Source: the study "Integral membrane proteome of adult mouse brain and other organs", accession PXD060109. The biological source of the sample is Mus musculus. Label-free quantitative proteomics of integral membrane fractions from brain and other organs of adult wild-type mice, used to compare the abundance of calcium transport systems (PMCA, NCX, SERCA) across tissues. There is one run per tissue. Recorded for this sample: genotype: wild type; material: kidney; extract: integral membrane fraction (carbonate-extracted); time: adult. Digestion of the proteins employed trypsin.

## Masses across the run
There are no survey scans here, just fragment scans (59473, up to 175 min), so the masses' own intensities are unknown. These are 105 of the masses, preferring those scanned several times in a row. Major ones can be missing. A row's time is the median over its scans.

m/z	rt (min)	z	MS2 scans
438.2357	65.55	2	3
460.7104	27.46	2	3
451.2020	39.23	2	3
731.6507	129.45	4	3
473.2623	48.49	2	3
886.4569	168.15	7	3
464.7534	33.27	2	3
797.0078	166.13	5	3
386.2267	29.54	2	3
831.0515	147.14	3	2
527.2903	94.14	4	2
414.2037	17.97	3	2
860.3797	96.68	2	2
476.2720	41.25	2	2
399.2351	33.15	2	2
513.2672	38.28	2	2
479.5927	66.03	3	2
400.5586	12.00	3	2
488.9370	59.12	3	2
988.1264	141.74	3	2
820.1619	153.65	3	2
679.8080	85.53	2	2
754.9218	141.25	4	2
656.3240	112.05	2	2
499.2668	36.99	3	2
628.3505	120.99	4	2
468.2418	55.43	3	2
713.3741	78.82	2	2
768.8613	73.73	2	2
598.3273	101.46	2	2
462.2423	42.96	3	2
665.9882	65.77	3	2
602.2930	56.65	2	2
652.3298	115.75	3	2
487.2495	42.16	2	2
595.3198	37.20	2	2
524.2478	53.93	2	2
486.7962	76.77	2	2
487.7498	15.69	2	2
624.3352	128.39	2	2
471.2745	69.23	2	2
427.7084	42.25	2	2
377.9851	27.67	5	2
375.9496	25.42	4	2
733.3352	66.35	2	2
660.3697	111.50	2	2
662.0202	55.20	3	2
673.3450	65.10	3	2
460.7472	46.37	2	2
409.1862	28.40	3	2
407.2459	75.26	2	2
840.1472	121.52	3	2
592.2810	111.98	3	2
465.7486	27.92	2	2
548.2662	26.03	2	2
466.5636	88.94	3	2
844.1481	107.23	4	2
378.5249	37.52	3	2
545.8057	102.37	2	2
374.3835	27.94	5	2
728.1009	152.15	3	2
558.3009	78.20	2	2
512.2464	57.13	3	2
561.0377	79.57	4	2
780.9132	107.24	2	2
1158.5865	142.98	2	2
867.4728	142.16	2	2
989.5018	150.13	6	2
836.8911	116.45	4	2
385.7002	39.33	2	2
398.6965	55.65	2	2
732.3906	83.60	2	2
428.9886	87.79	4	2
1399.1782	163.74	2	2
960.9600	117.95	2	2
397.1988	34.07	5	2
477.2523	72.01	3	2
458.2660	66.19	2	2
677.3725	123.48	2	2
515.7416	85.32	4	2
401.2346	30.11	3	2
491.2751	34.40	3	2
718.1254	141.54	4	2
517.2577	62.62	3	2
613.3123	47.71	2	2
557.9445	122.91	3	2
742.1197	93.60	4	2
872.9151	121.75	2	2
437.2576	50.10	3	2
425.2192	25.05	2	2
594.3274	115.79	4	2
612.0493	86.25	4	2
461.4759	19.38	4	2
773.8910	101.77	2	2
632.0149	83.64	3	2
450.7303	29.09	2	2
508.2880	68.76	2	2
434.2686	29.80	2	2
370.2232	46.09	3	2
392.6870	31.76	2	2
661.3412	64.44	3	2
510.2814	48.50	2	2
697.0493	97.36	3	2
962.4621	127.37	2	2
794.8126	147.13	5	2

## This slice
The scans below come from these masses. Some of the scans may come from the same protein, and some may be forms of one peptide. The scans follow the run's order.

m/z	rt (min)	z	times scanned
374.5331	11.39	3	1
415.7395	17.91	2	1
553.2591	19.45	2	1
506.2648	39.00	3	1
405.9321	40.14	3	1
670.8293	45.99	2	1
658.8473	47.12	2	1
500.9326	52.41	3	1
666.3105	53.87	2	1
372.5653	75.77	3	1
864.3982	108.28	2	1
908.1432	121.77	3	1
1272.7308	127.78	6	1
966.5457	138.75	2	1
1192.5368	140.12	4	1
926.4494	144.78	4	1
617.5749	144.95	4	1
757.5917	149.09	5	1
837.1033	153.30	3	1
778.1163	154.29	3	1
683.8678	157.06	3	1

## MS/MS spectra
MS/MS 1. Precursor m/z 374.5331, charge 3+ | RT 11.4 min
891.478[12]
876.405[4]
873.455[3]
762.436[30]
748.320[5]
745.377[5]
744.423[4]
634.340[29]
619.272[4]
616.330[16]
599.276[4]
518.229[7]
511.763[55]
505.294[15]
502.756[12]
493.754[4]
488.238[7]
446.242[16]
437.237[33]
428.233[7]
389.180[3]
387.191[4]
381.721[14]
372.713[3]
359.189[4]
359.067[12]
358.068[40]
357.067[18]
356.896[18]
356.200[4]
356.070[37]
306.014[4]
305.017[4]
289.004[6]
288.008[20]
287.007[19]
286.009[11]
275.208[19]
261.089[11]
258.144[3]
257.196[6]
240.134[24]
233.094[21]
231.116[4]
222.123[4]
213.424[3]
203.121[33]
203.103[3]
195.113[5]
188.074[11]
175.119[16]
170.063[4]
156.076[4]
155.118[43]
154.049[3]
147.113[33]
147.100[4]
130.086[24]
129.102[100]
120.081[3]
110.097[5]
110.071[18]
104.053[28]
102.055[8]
Assignment: VMEKETEKK, 0.99
Peaks accounted for: 129.102 = y1-H2O, 511.763 = y8++, 203.121 = a2, 437.237 = y7-H2O++, 147.113 = y1, 762.436 = y6, 634.340 = y5, 104.053 = imm M, 240.134 = internal EK-H2O, 130.086 = y1-NH3, 233.094 = internal ME-CO, 275.208 = y2, 616.330 = y5-H2O, 446.242 = y7++, 505.294 = y4, 381.721 = y6++, 891.478 = y7, 502.756 = y8-H2O++, 261.089 = internal ME, 102.055 = imm E, 488.238 = internal EKET, 518.229 = internal MEKE, 257.196 = y2-H2O, 744.423 = y6-H2O, 231.116 = b2, 359.189 = internal KET, 372.713 = y6-H2O++, 258.144 = internal EK

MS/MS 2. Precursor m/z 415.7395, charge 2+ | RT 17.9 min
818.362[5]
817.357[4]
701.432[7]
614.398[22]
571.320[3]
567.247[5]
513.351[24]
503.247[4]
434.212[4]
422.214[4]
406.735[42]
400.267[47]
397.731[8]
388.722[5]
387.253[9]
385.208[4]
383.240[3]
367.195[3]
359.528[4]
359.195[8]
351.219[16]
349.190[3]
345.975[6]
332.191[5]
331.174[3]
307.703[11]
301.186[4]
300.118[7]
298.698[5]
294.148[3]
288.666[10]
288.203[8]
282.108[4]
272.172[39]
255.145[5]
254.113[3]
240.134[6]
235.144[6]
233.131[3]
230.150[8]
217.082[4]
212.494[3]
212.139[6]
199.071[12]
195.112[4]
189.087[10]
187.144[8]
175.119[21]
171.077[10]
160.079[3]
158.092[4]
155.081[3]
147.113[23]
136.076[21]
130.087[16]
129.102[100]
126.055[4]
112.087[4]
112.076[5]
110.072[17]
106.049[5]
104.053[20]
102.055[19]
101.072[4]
Assignment: TSELPKR, 0.90
Peaks accounted for: 400.267 = y3, 406.735 = p-H2O++, 513.351 = y4, 175.119 = y1, 102.055 = imm E, 189.087 = b2, 171.077 = b2-H2O, 300.118 = b3-H2O, 112.087 = imm R-NH3, 158.092 = y1-NH3, 383.240 = y3-NH3

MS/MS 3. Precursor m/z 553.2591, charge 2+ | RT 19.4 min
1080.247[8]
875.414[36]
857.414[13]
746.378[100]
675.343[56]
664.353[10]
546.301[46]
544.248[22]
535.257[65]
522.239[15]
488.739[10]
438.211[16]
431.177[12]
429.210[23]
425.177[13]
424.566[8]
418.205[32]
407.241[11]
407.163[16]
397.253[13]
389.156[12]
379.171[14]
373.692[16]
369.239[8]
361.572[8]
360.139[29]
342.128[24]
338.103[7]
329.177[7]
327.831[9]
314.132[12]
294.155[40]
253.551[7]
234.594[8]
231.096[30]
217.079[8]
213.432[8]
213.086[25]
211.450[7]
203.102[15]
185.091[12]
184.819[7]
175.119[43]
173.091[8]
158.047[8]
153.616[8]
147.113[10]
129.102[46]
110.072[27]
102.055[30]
Assignment: [Formyl]-TTEAEKNER, 0.90
Peaks accounted for: 746.378 = y6, 675.343 = y5, 546.301 = y4, 175.119 = y1, 875.414 = y7, 418.205 = y3, 102.055 = a1, 231.096 = b2, 360.139 = b3, 213.086 = b2-H2O, 342.128 = b3-H2O, 429.210 = y7-H2O++, 544.248 = p-H2O++, 438.211 = y7++, 373.692 = y6++, 203.102 = a2, 857.414 = y7-H2O, 431.177 = b4, 488.739 = y8++

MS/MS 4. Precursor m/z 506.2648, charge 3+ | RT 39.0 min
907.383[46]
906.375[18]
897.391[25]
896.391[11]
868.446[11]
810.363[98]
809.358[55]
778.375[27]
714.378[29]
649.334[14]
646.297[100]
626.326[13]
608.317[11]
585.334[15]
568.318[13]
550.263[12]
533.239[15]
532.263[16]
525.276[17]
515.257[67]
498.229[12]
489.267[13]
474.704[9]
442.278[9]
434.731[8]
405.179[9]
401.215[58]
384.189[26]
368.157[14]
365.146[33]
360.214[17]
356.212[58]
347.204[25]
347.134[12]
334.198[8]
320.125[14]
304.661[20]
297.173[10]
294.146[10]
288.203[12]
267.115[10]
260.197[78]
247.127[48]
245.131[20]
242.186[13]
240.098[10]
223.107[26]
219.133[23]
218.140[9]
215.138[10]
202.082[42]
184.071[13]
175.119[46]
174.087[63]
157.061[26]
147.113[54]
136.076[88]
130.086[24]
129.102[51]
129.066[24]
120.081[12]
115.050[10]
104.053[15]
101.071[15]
Assignment: [Formyl]-RKPDTIEVQQM[Oxidation]K, 0.55 / RK[Formyl]PDTIEVQQM[Oxidation]K, 0.10
Peaks accounted for, assuming the first: 147.113 = y1, 129.102 = y1-H2O, 714.378 = y6-CH4SO, 778.375 = y6, 130.086 = y1-NH3, 304.661 = b5-H2O++, 525.276 = b4, 585.334 = y5-CH4SO, 104.053 = imm M, 101.071 = imm Q, 533.239 = y4-NH3, 649.334 = y5, 626.326 = b5, 550.263 = y4, 868.446 = b7, 608.317 = b5-H2O, 294.146 = y2, 405.179 = y3-NH3, 434.731 = b7++

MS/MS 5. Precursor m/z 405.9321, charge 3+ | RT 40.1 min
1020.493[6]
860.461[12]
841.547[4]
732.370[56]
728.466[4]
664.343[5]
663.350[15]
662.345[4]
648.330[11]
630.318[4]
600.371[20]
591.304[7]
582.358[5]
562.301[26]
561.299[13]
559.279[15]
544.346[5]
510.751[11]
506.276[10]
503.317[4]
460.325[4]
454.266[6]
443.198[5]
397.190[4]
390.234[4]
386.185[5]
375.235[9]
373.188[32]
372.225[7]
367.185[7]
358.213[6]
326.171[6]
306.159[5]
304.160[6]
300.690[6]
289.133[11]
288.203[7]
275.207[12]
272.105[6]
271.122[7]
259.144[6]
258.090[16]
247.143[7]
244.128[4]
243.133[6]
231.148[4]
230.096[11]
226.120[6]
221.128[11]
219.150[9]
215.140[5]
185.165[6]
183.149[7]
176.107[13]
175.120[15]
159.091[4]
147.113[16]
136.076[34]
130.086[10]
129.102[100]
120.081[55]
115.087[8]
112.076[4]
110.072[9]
Assignment: KFVIKPIDKK, 0.99
Peaks accounted for: 129.102 = y1-H2O, 120.081 = imm F, 600.371 = y5, 147.113 = y1, 275.207 = y2, 130.086 = y1-NH3, 375.235 = b3, 372.225 = y3-H2O, 358.213 = b3-NH3, 454.266 = internal KPID, 326.171 = internal PID, 300.690 = y5++, 259.144 = b2-NH3, 544.346 = y9++, 582.358 = y5-H2O, 390.234 = y3, 728.466 = y6, 503.317 = y4, 841.547 = y7
Looks chimeric with: VPC[Carbamidomethyl]KPETVMR, 3+, precursor 406.21. Ions: 175.120 = y1, 306.159 = y2, 506.276 = y4, 732.370 = y6, 860.461 = y7, 1020.493 = y8

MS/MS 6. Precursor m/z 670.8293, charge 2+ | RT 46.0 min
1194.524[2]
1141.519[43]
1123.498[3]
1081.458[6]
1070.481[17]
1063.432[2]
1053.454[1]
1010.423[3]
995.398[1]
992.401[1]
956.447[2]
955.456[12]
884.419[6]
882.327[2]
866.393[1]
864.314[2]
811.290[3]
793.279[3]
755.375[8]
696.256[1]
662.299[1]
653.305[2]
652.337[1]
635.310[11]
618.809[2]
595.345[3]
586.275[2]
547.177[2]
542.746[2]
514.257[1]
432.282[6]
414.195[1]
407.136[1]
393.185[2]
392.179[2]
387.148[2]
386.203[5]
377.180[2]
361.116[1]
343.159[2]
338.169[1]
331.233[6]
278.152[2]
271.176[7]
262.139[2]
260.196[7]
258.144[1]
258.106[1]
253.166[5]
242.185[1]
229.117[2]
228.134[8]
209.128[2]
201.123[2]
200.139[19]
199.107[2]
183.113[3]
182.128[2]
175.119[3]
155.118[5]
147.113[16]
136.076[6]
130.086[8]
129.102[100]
Assignment: AKADAEC[Carbamidomethyl]YTALK, 0.99
Peaks accounted for: 129.102 = y1-H2O, 1141.519 = y10, 200.139 = b2, 1070.481 = y9, 147.113 = y1, 955.456 = y8, 635.310 = y11++, 130.086 = y1-NH3, 755.375 = y6, 271.176 = b3, 260.196 = y2, 432.282 = y4, 884.419 = y7, 136.076 = imm Y, 1081.458 = b10, 331.233 = y3, 386.203 = b4, 253.166 = b3-H2O, 1123.498 = y10-H2O, 183.113 = b2-NH3, 595.345 = y5, 1010.423 = b9, 182.128 = b2-H2O, 387.148 = internal ADAE, 361.116 = internal AEC[Carbamidomethyl], 1053.454 = y9-NH3, 242.185 = y2-H2O, 258.106 = internal ADA

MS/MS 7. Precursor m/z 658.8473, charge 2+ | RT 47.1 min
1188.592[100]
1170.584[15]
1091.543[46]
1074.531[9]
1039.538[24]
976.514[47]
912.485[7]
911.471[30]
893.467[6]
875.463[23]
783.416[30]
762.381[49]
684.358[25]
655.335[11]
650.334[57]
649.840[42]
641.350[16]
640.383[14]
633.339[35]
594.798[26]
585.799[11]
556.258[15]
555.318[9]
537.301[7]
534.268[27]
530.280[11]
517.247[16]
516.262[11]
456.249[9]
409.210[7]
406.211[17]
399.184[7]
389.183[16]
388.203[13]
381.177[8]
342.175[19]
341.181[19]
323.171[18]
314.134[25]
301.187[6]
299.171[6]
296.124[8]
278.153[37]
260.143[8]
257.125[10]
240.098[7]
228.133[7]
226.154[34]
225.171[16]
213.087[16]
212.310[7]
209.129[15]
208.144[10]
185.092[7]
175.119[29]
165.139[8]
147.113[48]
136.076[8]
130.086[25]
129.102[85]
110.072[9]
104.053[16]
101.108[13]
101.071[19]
Assignment: KPDTIEVQQMK, 0.99
Peaks accounted for: 1188.592 = y10, 129.102 = y1-H2O, 650.334 = p-NH3++, 762.381 = y6, 147.113 = y1, 976.514 = y8, 1091.543 = y9, 649.840 = p-H2O++, 278.153 = y2, 633.339 = y5, 226.154 = b2, 911.471 = b8, 783.416 = b7, 534.268 = y4, 594.798 = y10++, 130.086 = y1-NH3, 684.358 = b6, 314.134 = internal PDT, 1039.538 = b9, 875.463 = y7, 341.181 = b3, 101.071 = imm Q, 323.171 = b3-H2O, 406.211 = y3, 517.247 = y4-NH3, 389.183 = y3-NH3, 104.053 = imm M, 213.087 = internal PD, 1170.584 = b10, 556.258 = internal PDTIE, 209.129 = b2-NH3, 388.203 = y3-H2O, 101.108 = a1, 516.262 = y4-H2O, 585.799 = b10++, 257.125 = internal QQ, 208.144 = b2-H2O, 555.318 = b5, 456.249 = b8++, 1074.531 = y9-NH3, 296.124 = internal PDT-H2O, 260.143 = y2-H2O, 185.092 = internal PD-CO, 228.133 = internal VQ, 537.301 = b5-H2O, 893.467 = b8-H2O

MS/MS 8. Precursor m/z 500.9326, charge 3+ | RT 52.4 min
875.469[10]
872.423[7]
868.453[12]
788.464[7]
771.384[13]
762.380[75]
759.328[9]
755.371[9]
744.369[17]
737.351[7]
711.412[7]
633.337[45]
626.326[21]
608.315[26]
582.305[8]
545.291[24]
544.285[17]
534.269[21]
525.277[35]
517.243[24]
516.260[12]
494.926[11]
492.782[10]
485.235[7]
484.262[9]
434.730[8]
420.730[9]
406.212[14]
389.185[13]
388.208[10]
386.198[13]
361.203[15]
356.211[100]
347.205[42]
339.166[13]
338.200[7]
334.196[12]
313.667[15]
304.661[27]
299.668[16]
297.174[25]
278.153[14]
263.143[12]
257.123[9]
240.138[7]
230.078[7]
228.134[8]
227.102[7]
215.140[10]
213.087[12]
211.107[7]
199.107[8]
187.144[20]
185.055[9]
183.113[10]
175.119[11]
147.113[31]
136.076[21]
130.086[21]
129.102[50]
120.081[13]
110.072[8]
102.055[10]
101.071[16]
Relative to scan 7, this peptide measures about 184.10 Da heavier. Shared peaks include scan 7's y1, y2, y3, y4, y5, y6 and y7. Moved by the same mass: scan 7's b3 to 525.277 (b4 here), b6 to 868.453 (b7 here).
Assignment: [Formyl]-RKPDTIEVQQMK, 0.65 / RK[Formyl]PDTIEVQQMK, 0.20
Peaks accounted for, assuming the first: 762.380 = y6, 129.102 = y1-H2O, 633.337 = y5, 525.277 = b4, 147.113 = y1, 304.661 = b5-H2O++, 608.315 = b5-H2O, 517.243 = y4-NH3, 130.086 = y1-NH3, 626.326 = b5, 534.269 = y4, 187.144 = internal TI-CO, 744.369 = y6-H2O, 101.071 = imm Q, 361.203 = b6-H2O++, 313.667 = b5++, 278.153 = y2, 406.212 = y3, 389.185 = y3-NH3, 213.087 = internal PD, 263.143 = b4++, 516.260 = y4-H2O, 868.453 = b7, 494.926 = p-H2O+++, 875.469 = y7, 102.055 = imm E, 215.140 = internal TI, 257.123 = internal QQ, 484.262 = b8++, 434.730 = b7++, 228.134 = internal VQ, 485.235 = internal EVQQ

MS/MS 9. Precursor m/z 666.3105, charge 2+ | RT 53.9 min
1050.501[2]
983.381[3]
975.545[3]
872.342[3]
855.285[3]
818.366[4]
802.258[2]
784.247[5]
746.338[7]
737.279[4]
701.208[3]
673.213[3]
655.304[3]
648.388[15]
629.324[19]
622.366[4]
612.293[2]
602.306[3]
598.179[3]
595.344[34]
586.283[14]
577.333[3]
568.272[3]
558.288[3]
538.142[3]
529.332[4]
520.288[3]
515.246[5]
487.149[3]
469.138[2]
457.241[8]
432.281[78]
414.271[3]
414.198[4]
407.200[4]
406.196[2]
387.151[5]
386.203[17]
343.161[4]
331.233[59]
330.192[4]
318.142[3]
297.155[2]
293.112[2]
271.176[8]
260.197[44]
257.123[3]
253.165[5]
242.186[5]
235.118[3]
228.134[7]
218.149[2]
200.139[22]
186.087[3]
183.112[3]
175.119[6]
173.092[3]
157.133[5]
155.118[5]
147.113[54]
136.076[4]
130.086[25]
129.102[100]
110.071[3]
Compared with scan 6, the neutral mass is about 9.04 Da lighter. Recurring here: that scan's b2, b3, b4, y1, y2, y3, y4 and y5. Moved by the same mass: scan 6's y6 to 746.338.
Assignment: AKADAEC[Trioxidation]YTALK, 0.90
Peaks accounted for: 129.102 = y1-H2O, 432.281 = y4, 331.233 = y3, 147.113 = y1, 260.197 = y2, 595.344 = y5, 130.086 = y1-NH3, 200.139 = b2, 386.203 = b4, 586.283 = b6, 271.176 = b3, 457.241 = b5, 746.338 = y6, 253.165 = b3-H2O, 242.186 = y2-H2O, 387.151 = internal ADAE, 737.279 = b7, 136.076 = imm Y, 414.271 = y4-H2O, 487.149 = internal C[Trioxidation]YTA, 577.333 = y5-H2O, 173.092 = internal TA, 983.381 = b9-H2O, 568.272 = b6-H2O, 558.288 = a6, 183.112 = b2-NH3

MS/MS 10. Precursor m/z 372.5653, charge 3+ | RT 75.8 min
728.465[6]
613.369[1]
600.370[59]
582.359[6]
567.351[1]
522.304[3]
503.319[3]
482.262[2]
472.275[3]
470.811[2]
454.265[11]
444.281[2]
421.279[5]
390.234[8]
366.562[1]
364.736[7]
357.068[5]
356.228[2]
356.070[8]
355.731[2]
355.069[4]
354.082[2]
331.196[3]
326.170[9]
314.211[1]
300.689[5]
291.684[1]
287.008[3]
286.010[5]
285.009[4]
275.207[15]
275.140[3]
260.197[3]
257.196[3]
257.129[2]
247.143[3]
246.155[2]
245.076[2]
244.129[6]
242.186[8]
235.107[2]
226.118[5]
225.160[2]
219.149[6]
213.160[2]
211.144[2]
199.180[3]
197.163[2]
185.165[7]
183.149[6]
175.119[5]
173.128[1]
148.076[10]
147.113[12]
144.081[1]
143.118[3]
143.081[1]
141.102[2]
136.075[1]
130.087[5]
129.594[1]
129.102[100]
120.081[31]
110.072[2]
Against scan 5, the neutral mass is about 100.10 Da lighter. Shared peaks include that scan's y1, y2, y3, y4, y5, y5++ and y6. Shifted by that mass: that scan's b3 to 275.140 (b2 here).
Assignment: [Formyl]-FVIKPIDKK, 0.90
Peaks accounted for: 129.102 = y1-H2O, 600.370 = y5, 120.081 = imm F, 275.207 = y2, 147.113 = y1, 454.265 = internal KPID, 148.076 = a1, 326.170 = internal PID, 242.186 = internal IK, 390.234 = y3, 364.736 = y6++, 185.165 = internal VI-CO, 244.129 = internal DK, 582.359 = y5-H2O, 183.149 = internal PI-CO, 728.465 = y6, 130.087 = y1-NH3, 421.279 = y7++, 300.689 = y5++, 247.143 = a2, 275.140 = b2, 257.196 = y2-H2O, 503.319 = y4, 257.129 = b2-H2O, 470.811 = y8++, 211.144 = internal PI, 355.731 = y6-H2O++, 213.160 = internal VI, 366.562 = p-H2O+++, 129.594 = y2-NH3++, 613.369 = b5, 291.684 = y5-H2O++, 314.211 = y8+++

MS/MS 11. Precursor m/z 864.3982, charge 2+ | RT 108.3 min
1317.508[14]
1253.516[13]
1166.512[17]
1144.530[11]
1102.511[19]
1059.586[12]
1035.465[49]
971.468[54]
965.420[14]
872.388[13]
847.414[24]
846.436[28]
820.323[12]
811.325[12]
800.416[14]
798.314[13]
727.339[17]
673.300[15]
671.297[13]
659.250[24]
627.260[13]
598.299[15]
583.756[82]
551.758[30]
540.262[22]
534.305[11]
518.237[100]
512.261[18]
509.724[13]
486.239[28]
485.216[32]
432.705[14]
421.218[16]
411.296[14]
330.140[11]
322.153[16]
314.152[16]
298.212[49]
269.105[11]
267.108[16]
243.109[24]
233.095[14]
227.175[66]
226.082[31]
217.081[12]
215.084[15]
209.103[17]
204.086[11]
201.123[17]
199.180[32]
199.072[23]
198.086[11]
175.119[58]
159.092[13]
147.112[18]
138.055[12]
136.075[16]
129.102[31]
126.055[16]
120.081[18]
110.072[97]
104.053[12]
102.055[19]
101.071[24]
Assignment: ILALC[Trioxidation]MGNHELYM[Oxidation]R, 0.90
Peaks accounted for: 518.237 = y8++, 110.072 = imm H, 583.756 = y9++, 227.175 = b2, 175.119 = y1, 971.468 = y8-CH4SO, 298.212 = b3, 1035.465 = y8, 199.180 = a2, 485.216 = y3, 551.758 = y9-CH4SO++, 486.239 = y8-CH4SO++, 659.250 = y10++, 1102.511 = y9-CH4SO, 102.055 = imm E, 1166.512 = y9, 727.339 = y5, 136.075 = imm Y, 267.108 = internal HE, 421.218 = y3-CH4SO, 322.153 = y2, 598.299 = y4, 411.296 = b4, 1317.508 = y10, 509.724 = y8-NH3++, 104.053 = imm M, 534.305 = y4-CH4SO

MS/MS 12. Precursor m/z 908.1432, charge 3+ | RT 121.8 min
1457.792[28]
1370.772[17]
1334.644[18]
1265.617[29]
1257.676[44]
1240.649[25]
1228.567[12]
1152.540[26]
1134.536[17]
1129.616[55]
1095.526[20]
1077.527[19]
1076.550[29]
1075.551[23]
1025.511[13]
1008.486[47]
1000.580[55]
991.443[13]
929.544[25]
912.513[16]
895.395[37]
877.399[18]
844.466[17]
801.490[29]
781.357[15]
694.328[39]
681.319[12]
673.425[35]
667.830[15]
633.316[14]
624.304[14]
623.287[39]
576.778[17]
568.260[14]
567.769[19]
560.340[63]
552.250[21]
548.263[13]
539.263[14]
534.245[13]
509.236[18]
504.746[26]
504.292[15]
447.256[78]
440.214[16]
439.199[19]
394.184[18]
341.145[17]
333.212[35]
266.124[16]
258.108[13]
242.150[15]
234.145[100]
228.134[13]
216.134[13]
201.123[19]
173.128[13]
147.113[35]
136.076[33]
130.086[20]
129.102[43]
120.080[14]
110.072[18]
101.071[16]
Assignment: AGHQSAAASNLSGLSLQEAQQILNVSK, 0.99
Peaks accounted for: 234.145 = y2, 447.256 = y4, 560.340 = y5, 1000.580 = y9, 1129.616 = y10, 1008.486 = b11, 1257.676 = y11, 129.102 = y1-H2O, 694.328 = b8, 623.287 = b7, 895.395 = b10, 333.212 = y3, 147.113 = y1, 673.425 = y6, 1265.617 = b14, 801.490 = y7, 1457.792 = y13, 504.746 = b11++, 1152.540 = b13, 1240.649 = y11-NH3, 929.544 = y8, 552.250 = b6, 1095.526 = b12, 130.086 = y1-NH3, 201.123 = internal LS, 567.769 = b13-H2O++, 439.199 = b10-H2O++, 110.072 = imm H, 1334.644 = b15-H2O, 394.184 = b4, 877.399 = b10-H2O, 1370.772 = y12, 1134.536 = b13-H2O, 576.778 = b13++, 266.124 = b3, 101.071 = a2, 912.513 = y8-NH3, 781.357 = b9, 667.830 = b15-H2O++, 242.150 = internal LQ, 539.263 = b12-H2O++, 568.260 = b13-NH3++, 633.316 = b14++, 624.304 = b14-H2O++, 534.245 = b6-H2O, 548.263 = b12++, 1025.511 = b21++, 258.108 = internal QE, 216.134 = y2-H2O, 173.128 = internal LS-CO, 228.134 = internal NL

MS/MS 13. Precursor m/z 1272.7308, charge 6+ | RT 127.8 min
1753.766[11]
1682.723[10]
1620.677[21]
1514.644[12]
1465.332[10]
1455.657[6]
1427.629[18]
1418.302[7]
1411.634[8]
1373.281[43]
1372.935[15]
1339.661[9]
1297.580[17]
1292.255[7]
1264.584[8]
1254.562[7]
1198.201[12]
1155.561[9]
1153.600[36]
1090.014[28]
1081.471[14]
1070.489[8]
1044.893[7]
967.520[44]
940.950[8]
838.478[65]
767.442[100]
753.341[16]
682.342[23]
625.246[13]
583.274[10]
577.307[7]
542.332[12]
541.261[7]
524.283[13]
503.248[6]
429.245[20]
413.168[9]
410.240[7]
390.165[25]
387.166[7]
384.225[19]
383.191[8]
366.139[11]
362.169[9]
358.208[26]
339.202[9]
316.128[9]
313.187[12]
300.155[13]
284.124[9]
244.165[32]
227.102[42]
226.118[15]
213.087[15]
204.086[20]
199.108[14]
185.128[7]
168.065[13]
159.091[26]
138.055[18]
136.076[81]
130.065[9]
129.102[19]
Assignment: unknown

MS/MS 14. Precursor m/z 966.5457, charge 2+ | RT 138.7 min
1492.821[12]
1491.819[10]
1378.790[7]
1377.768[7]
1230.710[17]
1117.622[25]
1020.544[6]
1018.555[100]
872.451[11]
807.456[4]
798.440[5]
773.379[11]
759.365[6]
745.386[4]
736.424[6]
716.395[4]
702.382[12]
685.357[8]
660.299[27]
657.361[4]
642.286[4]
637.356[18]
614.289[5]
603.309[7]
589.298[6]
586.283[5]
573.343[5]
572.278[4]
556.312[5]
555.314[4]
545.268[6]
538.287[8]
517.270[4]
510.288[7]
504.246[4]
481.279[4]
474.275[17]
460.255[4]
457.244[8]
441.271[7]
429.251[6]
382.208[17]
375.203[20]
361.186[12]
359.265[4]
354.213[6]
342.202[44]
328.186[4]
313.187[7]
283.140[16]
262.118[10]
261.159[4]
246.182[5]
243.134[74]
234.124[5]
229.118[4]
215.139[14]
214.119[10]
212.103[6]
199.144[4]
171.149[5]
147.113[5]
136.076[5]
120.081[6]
Assignment: IEVVNFLVPNAVYDIVK, 0.99
Peaks accounted for: 1018.555 = y9, 243.134 = b2, 342.202 = b3, 660.299 = internal PNAVYD, 1117.622 = y10, 375.203 = internal NFL, 637.356 = y5, 1230.710 = y11, 382.208 = internal VPNA, 283.140 = internal PNA, 215.139 = a2, 361.186 = internal VNF, 1492.821 = y13 iso1, 702.382 = b6, 262.118 = internal NF, 1491.819 = y13, 214.119 = internal VN, 538.287 = b5-NH3, 685.357 = b6-NH3, 1377.768 = y12, 313.187 = internal VVN, 441.271 = b4, 212.103 = internal PN, 545.268 = internal PNAVY, 736.424 = y6, 120.081 = imm F, 246.182 = y2, 234.124 = internal NF-CO, 147.113 = y1, 171.149 = internal VV-CO, 798.440 = b7-NH3, 136.076 = imm Y, 460.255 = internal VVNF, 359.265 = y3, 199.144 = internal VV, 807.456 = y7, 328.186 = internal EVV, 229.118 = internal EV, 555.314 = b5, 261.159 = internal FL

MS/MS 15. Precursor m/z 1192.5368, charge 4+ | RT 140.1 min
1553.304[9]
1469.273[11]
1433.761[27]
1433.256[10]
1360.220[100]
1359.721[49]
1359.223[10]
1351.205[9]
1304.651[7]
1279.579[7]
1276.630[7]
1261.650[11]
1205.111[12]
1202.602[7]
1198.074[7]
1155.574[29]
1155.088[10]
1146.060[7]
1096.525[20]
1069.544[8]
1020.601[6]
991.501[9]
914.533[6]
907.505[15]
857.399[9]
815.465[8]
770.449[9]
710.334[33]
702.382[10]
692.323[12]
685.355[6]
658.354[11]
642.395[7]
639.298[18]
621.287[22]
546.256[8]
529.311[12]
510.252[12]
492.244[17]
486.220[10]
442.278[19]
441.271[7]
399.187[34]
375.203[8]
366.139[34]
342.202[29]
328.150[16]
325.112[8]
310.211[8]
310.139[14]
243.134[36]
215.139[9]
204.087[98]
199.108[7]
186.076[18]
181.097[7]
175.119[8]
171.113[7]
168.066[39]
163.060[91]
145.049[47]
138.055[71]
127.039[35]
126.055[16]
Assignment: unknown

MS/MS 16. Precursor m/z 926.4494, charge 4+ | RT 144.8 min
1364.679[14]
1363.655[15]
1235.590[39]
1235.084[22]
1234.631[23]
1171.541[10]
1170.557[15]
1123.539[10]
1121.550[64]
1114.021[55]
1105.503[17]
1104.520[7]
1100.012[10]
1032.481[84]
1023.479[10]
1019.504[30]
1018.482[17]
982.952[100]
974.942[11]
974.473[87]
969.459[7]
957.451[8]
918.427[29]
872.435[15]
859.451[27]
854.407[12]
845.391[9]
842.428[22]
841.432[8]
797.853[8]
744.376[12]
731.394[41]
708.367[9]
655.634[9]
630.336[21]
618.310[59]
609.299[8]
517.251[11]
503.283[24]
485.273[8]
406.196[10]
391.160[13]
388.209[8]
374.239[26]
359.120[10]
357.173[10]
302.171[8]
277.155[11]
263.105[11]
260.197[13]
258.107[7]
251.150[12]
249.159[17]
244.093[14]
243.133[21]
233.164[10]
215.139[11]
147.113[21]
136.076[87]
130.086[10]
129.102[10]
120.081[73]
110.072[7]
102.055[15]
Assignment: IHHELNQFC[Trioxidation]SVHTLQEVYIELFDQIDENLK, 0.85
Peaks accounted for: 982.952 = b16++, 974.473 = y8, 136.076 = imm Y, 1032.481 = b17++, 120.081 = imm F, 1121.550 = y9, 618.310 = y5, 1114.021 = b18++, 731.394 = y6, 1235.590 = b20++ iso1, 1019.504 = b8, 918.427 = b15++, 859.451 = y7, 374.239 = y3, 503.283 = y4, 1234.631 = y10, 842.428 = y7-NH3, 1235.084 = b20++, 147.113 = y1, 243.133 = internal EL, 630.336 = b5, 249.159 = internal YI-CO, 1105.503 = b18-NH3++, 1170.557 = b19++, 872.435 = b7, 102.055 = imm E, 244.093 = internal DQ, 391.160 = internal FDQ, 260.197 = y2, 251.150 = b2, 744.376 = b6, 517.251 = b4, 215.139 = internal TL, 277.155 = internal YI, 129.102 = y1-H2O, 406.196 = internal YIE, 130.086 = y1-NH3, 1023.479 = b17-H2O++, 359.120 = internal DEN, 655.634 = b16+++, 845.391 = b14-H2O++, 388.209 = b3, 485.273 = y4-H2O, 957.451 = y8-NH3, 797.853 = b13++, 258.107 = internal QE, 1104.520 = y9-NH3, 110.072 = imm H

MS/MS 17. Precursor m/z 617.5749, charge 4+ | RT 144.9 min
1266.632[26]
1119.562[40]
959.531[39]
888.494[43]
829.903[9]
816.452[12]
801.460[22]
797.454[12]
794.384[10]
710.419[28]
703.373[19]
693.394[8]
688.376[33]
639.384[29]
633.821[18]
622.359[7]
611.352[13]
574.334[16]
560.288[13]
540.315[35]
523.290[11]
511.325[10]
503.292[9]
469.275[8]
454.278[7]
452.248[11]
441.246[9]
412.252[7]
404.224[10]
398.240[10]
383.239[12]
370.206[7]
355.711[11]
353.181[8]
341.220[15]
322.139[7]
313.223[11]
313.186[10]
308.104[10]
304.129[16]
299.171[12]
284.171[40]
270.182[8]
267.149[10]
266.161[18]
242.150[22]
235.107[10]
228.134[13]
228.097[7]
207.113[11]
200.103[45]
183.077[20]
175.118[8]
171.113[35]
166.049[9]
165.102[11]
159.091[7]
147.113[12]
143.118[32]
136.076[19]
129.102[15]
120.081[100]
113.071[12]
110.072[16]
Assignment: AQLGAVVAVASSFFC[Carbamidomethyl]ASLFSAVHK, 0.99
Peaks accounted for: 120.081 = imm F, 200.103 = b2, 888.494 = y8, 284.171 = y2, 1119.562 = y10, 959.531 = y9, 171.113 = internal LG, 540.315 = b6, 688.376 = y6, 143.118 = internal LG-CO, 639.384 = b7, 710.419 = b8, 1266.632 = y11, 242.150 = internal QL, 801.460 = y7, 183.077 = b2-NH3, 266.161 = y2-H2O, 633.821 = y11++, 110.072 = imm H, 304.129 = internal SSF-H2O, 341.220 = internal LGAV, 129.102 = y1-H2O, 228.134 = internal GAV, 560.288 = y10++, 147.113 = y1, 299.171 = internal QLG, 383.239 = y3, 523.290 = b6-NH3, 207.113 = internal SF-CO, 313.186 = b3, 308.104 = internal FC[Carbamidomethyl], 794.384 = y14++, 267.149 = y2-NH3, 235.107 = internal SF, 829.903 = y15++, 441.246 = b5, 353.181 = b4-NH3, 693.394 = b8-NH3, 270.182 = internal AVV, 622.359 = b7-NH3, 370.206 = b4, 454.278 = y4, 322.139 = internal SSF

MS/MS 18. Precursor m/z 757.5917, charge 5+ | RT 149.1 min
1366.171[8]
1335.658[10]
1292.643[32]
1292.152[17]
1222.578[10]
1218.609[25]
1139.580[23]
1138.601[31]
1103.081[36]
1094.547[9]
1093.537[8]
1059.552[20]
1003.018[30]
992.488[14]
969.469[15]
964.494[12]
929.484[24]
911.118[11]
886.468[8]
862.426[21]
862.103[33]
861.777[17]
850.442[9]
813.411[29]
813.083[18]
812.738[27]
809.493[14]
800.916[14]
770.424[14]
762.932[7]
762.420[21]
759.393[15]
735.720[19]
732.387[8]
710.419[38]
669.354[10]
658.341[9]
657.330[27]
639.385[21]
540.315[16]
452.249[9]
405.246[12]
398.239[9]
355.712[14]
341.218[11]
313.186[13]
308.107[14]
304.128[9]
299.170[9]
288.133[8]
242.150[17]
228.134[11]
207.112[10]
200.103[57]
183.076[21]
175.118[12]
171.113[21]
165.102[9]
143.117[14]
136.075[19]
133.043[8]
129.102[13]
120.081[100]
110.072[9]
Relative to scan 17, this peptide measures about 1316.65 Da heavier. Shared peaks include scan 17's b2, b3, b6, b7 and b8. Moved by the same mass, divided by the ion's charge: that scan's y10++ to 1218.609 (y21++ here), y11++ to 1292.152 (y22++ here).
Assignment: AQLGAVVAVASSFFC[Carbamidomethyl]ASLFSAVHKIEEGHIGVYYR, 0.99
Peaks accounted for: 120.081 = imm F, 200.103 = b2, 710.419 = b8, 1103.081 = y19++, 1292.643 = y22++ iso1, 1138.601 = y20++, 1003.018 = y17++, 812.738 = y21+++, 657.330 = y5, 1218.609 = y21++, 929.484 = y16++, 183.076 = b2-NH3, 171.113 = internal LG, 639.385 = b7, 1059.552 = y18++, 136.075 = imm Y, 735.720 = y19+++, 242.150 = internal QL, 1292.152 = y22++, 861.777 = y22+++, 540.315 = b6, 759.393 = y20+++, 809.493 = b9, 992.488 = y26+++, 770.424 = y6, 308.107 = internal FC[Carbamidomethyl], 143.117 = internal LG-CO, 800.916 = y13++, 313.186 = b3, 964.494 = y8, 175.118 = y1, 228.134 = internal GAV, 341.218 = internal LGAV, 1335.658 = y11, 1222.578 = y10, 1094.547 = y19-NH3++, 110.072 = imm H, 299.170 = internal QLG, 850.442 = y14++, 133.043 = imm C(cam), 732.387 = y12++, 1093.537 = y9

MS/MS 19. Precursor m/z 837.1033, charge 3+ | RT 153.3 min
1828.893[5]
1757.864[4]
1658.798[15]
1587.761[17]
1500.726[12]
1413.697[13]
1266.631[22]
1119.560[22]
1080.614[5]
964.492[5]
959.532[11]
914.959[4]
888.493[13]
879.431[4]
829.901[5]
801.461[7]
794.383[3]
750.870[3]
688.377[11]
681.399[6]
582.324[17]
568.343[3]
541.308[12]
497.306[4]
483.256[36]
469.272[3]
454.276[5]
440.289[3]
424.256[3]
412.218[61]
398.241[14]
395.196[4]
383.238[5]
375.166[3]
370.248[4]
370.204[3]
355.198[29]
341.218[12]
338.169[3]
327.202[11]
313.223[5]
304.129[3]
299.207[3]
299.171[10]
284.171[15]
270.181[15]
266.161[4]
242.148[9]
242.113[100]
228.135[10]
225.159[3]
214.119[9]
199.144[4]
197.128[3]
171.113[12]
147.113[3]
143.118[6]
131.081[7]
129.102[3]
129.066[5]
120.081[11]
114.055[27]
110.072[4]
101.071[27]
Relative to scan 17, this peptide measures about 42.02 Da heavier. Shared peaks include that scan's y6, y7, y8, y9, y10, y11, y14++ and y15++. Shifted by that mass: scan 17's b2 to 242.113, b3 to 355.198, b4 to 412.218, b5 to 483.256, b6 to 582.324.
Assignment: [Acetyl]-AQLGAVVAVASSFFC[Carbamidomethyl]ASLFSAVHK, 0.99
Peaks accounted for: 242.113 = b2, 412.218 = b4, 483.256 = b5, 355.198 = b3, 101.071 = imm Q, 114.055 = b1, 1266.631 = y11, 1119.560 = y10, 1587.761 = y14, 582.324 = b6, 284.171 = y2, 1658.798 = y15, 270.181 = internal AVV, 888.493 = y8, 1413.697 = y12, 171.113 = internal LG, 1500.726 = y13, 341.218 = internal LGAV, 541.308 = y5, 688.377 = y6, 327.202 = a3, 959.532 = y9, 120.081 = imm F, 228.135 = internal GAV, 299.171 = internal QLG, 242.148 = internal QL, 214.119 = a2, 801.461 = y7, 143.118 = internal LG-CO, 829.901 = y15++, 964.492 = y18++, 1828.893 = y17, 383.238 = y3, 129.066 = internal GA, 454.276 = y4, 266.161 = y2-H2O, 395.196 = b4-NH3, 879.431 = y16++, 914.959 = y17++, 110.072 = imm H, 1757.864 = y16, 199.144 = internal VV, 794.383 = y14++, 147.113 = y1, 129.102 = y1-H2O, 338.169 = b3-NH3, 750.870 = y13++

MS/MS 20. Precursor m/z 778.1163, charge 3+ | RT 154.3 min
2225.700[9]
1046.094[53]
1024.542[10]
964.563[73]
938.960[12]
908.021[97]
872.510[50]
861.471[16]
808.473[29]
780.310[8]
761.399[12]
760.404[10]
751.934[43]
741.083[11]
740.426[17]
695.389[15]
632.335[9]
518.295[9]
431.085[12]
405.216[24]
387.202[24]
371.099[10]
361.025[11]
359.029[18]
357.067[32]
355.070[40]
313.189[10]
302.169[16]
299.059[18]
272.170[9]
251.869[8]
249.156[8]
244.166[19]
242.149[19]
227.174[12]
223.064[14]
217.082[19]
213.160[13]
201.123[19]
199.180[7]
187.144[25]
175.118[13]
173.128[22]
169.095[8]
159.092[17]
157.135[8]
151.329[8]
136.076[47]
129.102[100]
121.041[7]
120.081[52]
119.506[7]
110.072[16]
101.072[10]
Assignment: [Acetyl]-AKYLAQIIVMGVQVVGRAFAR, 0.90
Peaks accounted for: 908.021 = y17++, 964.563 = y18++, 1046.094 = y19++, 120.081 = imm F, 872.510 = y16++, 136.076 = imm Y, 751.934 = y14++, 808.473 = y15++, 405.216 = b3, 387.202 = b3-H2O, 242.149 = b2, 740.426 = y20+++, 302.169 = y5-NH3++, 695.389 = y13++, 213.160 = internal IV, 175.118 = y1, 227.174 = internal II, 101.072 = imm Q, 518.295 = b4, 199.180 = internal II-CO

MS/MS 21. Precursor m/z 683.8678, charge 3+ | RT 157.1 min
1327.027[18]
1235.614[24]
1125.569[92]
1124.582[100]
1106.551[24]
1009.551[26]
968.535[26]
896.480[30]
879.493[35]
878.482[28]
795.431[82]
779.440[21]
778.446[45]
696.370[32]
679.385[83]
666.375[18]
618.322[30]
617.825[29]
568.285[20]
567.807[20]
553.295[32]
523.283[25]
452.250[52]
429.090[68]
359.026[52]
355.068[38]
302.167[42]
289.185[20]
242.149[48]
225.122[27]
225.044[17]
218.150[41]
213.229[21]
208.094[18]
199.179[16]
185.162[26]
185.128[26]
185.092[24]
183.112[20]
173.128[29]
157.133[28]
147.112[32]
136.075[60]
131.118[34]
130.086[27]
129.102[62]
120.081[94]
Assignment: unidentified

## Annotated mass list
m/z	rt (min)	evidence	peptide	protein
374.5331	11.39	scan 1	VMEKETEKK	Erlin2
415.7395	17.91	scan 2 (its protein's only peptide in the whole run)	TSELPKR	Ssc5d (rests on one peptide)
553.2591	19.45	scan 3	[Formyl]-TTEAEKNER	Msn
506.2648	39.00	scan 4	[Formyl]-RKPDTIEVQQM[Oxidation]K (uncertain)	Msn (or a close relative), if the peptide is right
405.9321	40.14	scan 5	KFVIKPIDKK	Msn (or a close relative)
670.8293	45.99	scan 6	AKADAEC[Carbamidomethyl]YTALK	Erlin2
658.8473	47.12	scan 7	KPDTIEVQQMK	Msn (or a close relative)
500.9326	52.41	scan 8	[Formyl]-RKPDTIEVQQMK (site uncertain)	Msn (or a close relative)
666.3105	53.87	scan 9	AKADAEC[Trioxidation]YTALK	Erlin2
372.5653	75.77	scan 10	[Formyl]-FVIKPIDKK	Msn (or a close relative)
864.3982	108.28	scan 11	ILALC[Trioxidation]MGNHELYM[Oxidation]R	Msn (or a close relative)
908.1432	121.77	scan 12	AGHQSAAASNLSGLSLQEAQQILNVSK	Pam16
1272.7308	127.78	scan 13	unassigned	-
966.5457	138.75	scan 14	IEVVNFLVPNAVYDIVK	Erlin2
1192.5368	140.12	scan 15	unassigned	-
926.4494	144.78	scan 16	IHHELNQFC[Trioxidation]SVHTLQEVYIELFDQIDENLK	Erlin2
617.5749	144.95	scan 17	AQLGAVVAVASSFFC[Carbamidomethyl]ASLFSAVHK	Erlin2
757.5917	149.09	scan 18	AQLGAVVAVASSFFC[Carbamidomethyl]ASLFSAVHKIEEGHIGVYYR	Erlin2
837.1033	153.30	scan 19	[Acetyl]-AQLGAVVAVASSFFC[Carbamidomethyl]ASLFSAVHK	Erlin2
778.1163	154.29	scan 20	[Acetyl]-AKYLAQIIVMGVQVVGRAFAR	Pam16
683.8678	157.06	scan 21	unassigned	-

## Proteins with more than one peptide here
- Scans 1, 6, 9, 14, 16, 17, 18 and 19: 6 peptides of Erlin-2 (Erlin2, Q8BFZ9). These scans cover residues 2-36, 89-105, 120-149, 233-241 and 256-267 of its 340 residues.
- Scans 3, 5, 7, 8, 10 and 11: 6 peptides of Moesin (Msn, P26041). These scans cover residues 254-263, 280-293, 295-306 and 509-517 of its 577 residues. 5 of the peptides could also come from a close relative. Scan 4 may belong here too.
- Scans 12 and 20: 2 peptides of Mitochondrial import inner membrane translocase subunit TIM16 (Pam16, Q9CQV1). These scans cover residues 2-22 and 41-67 of its 125 residues.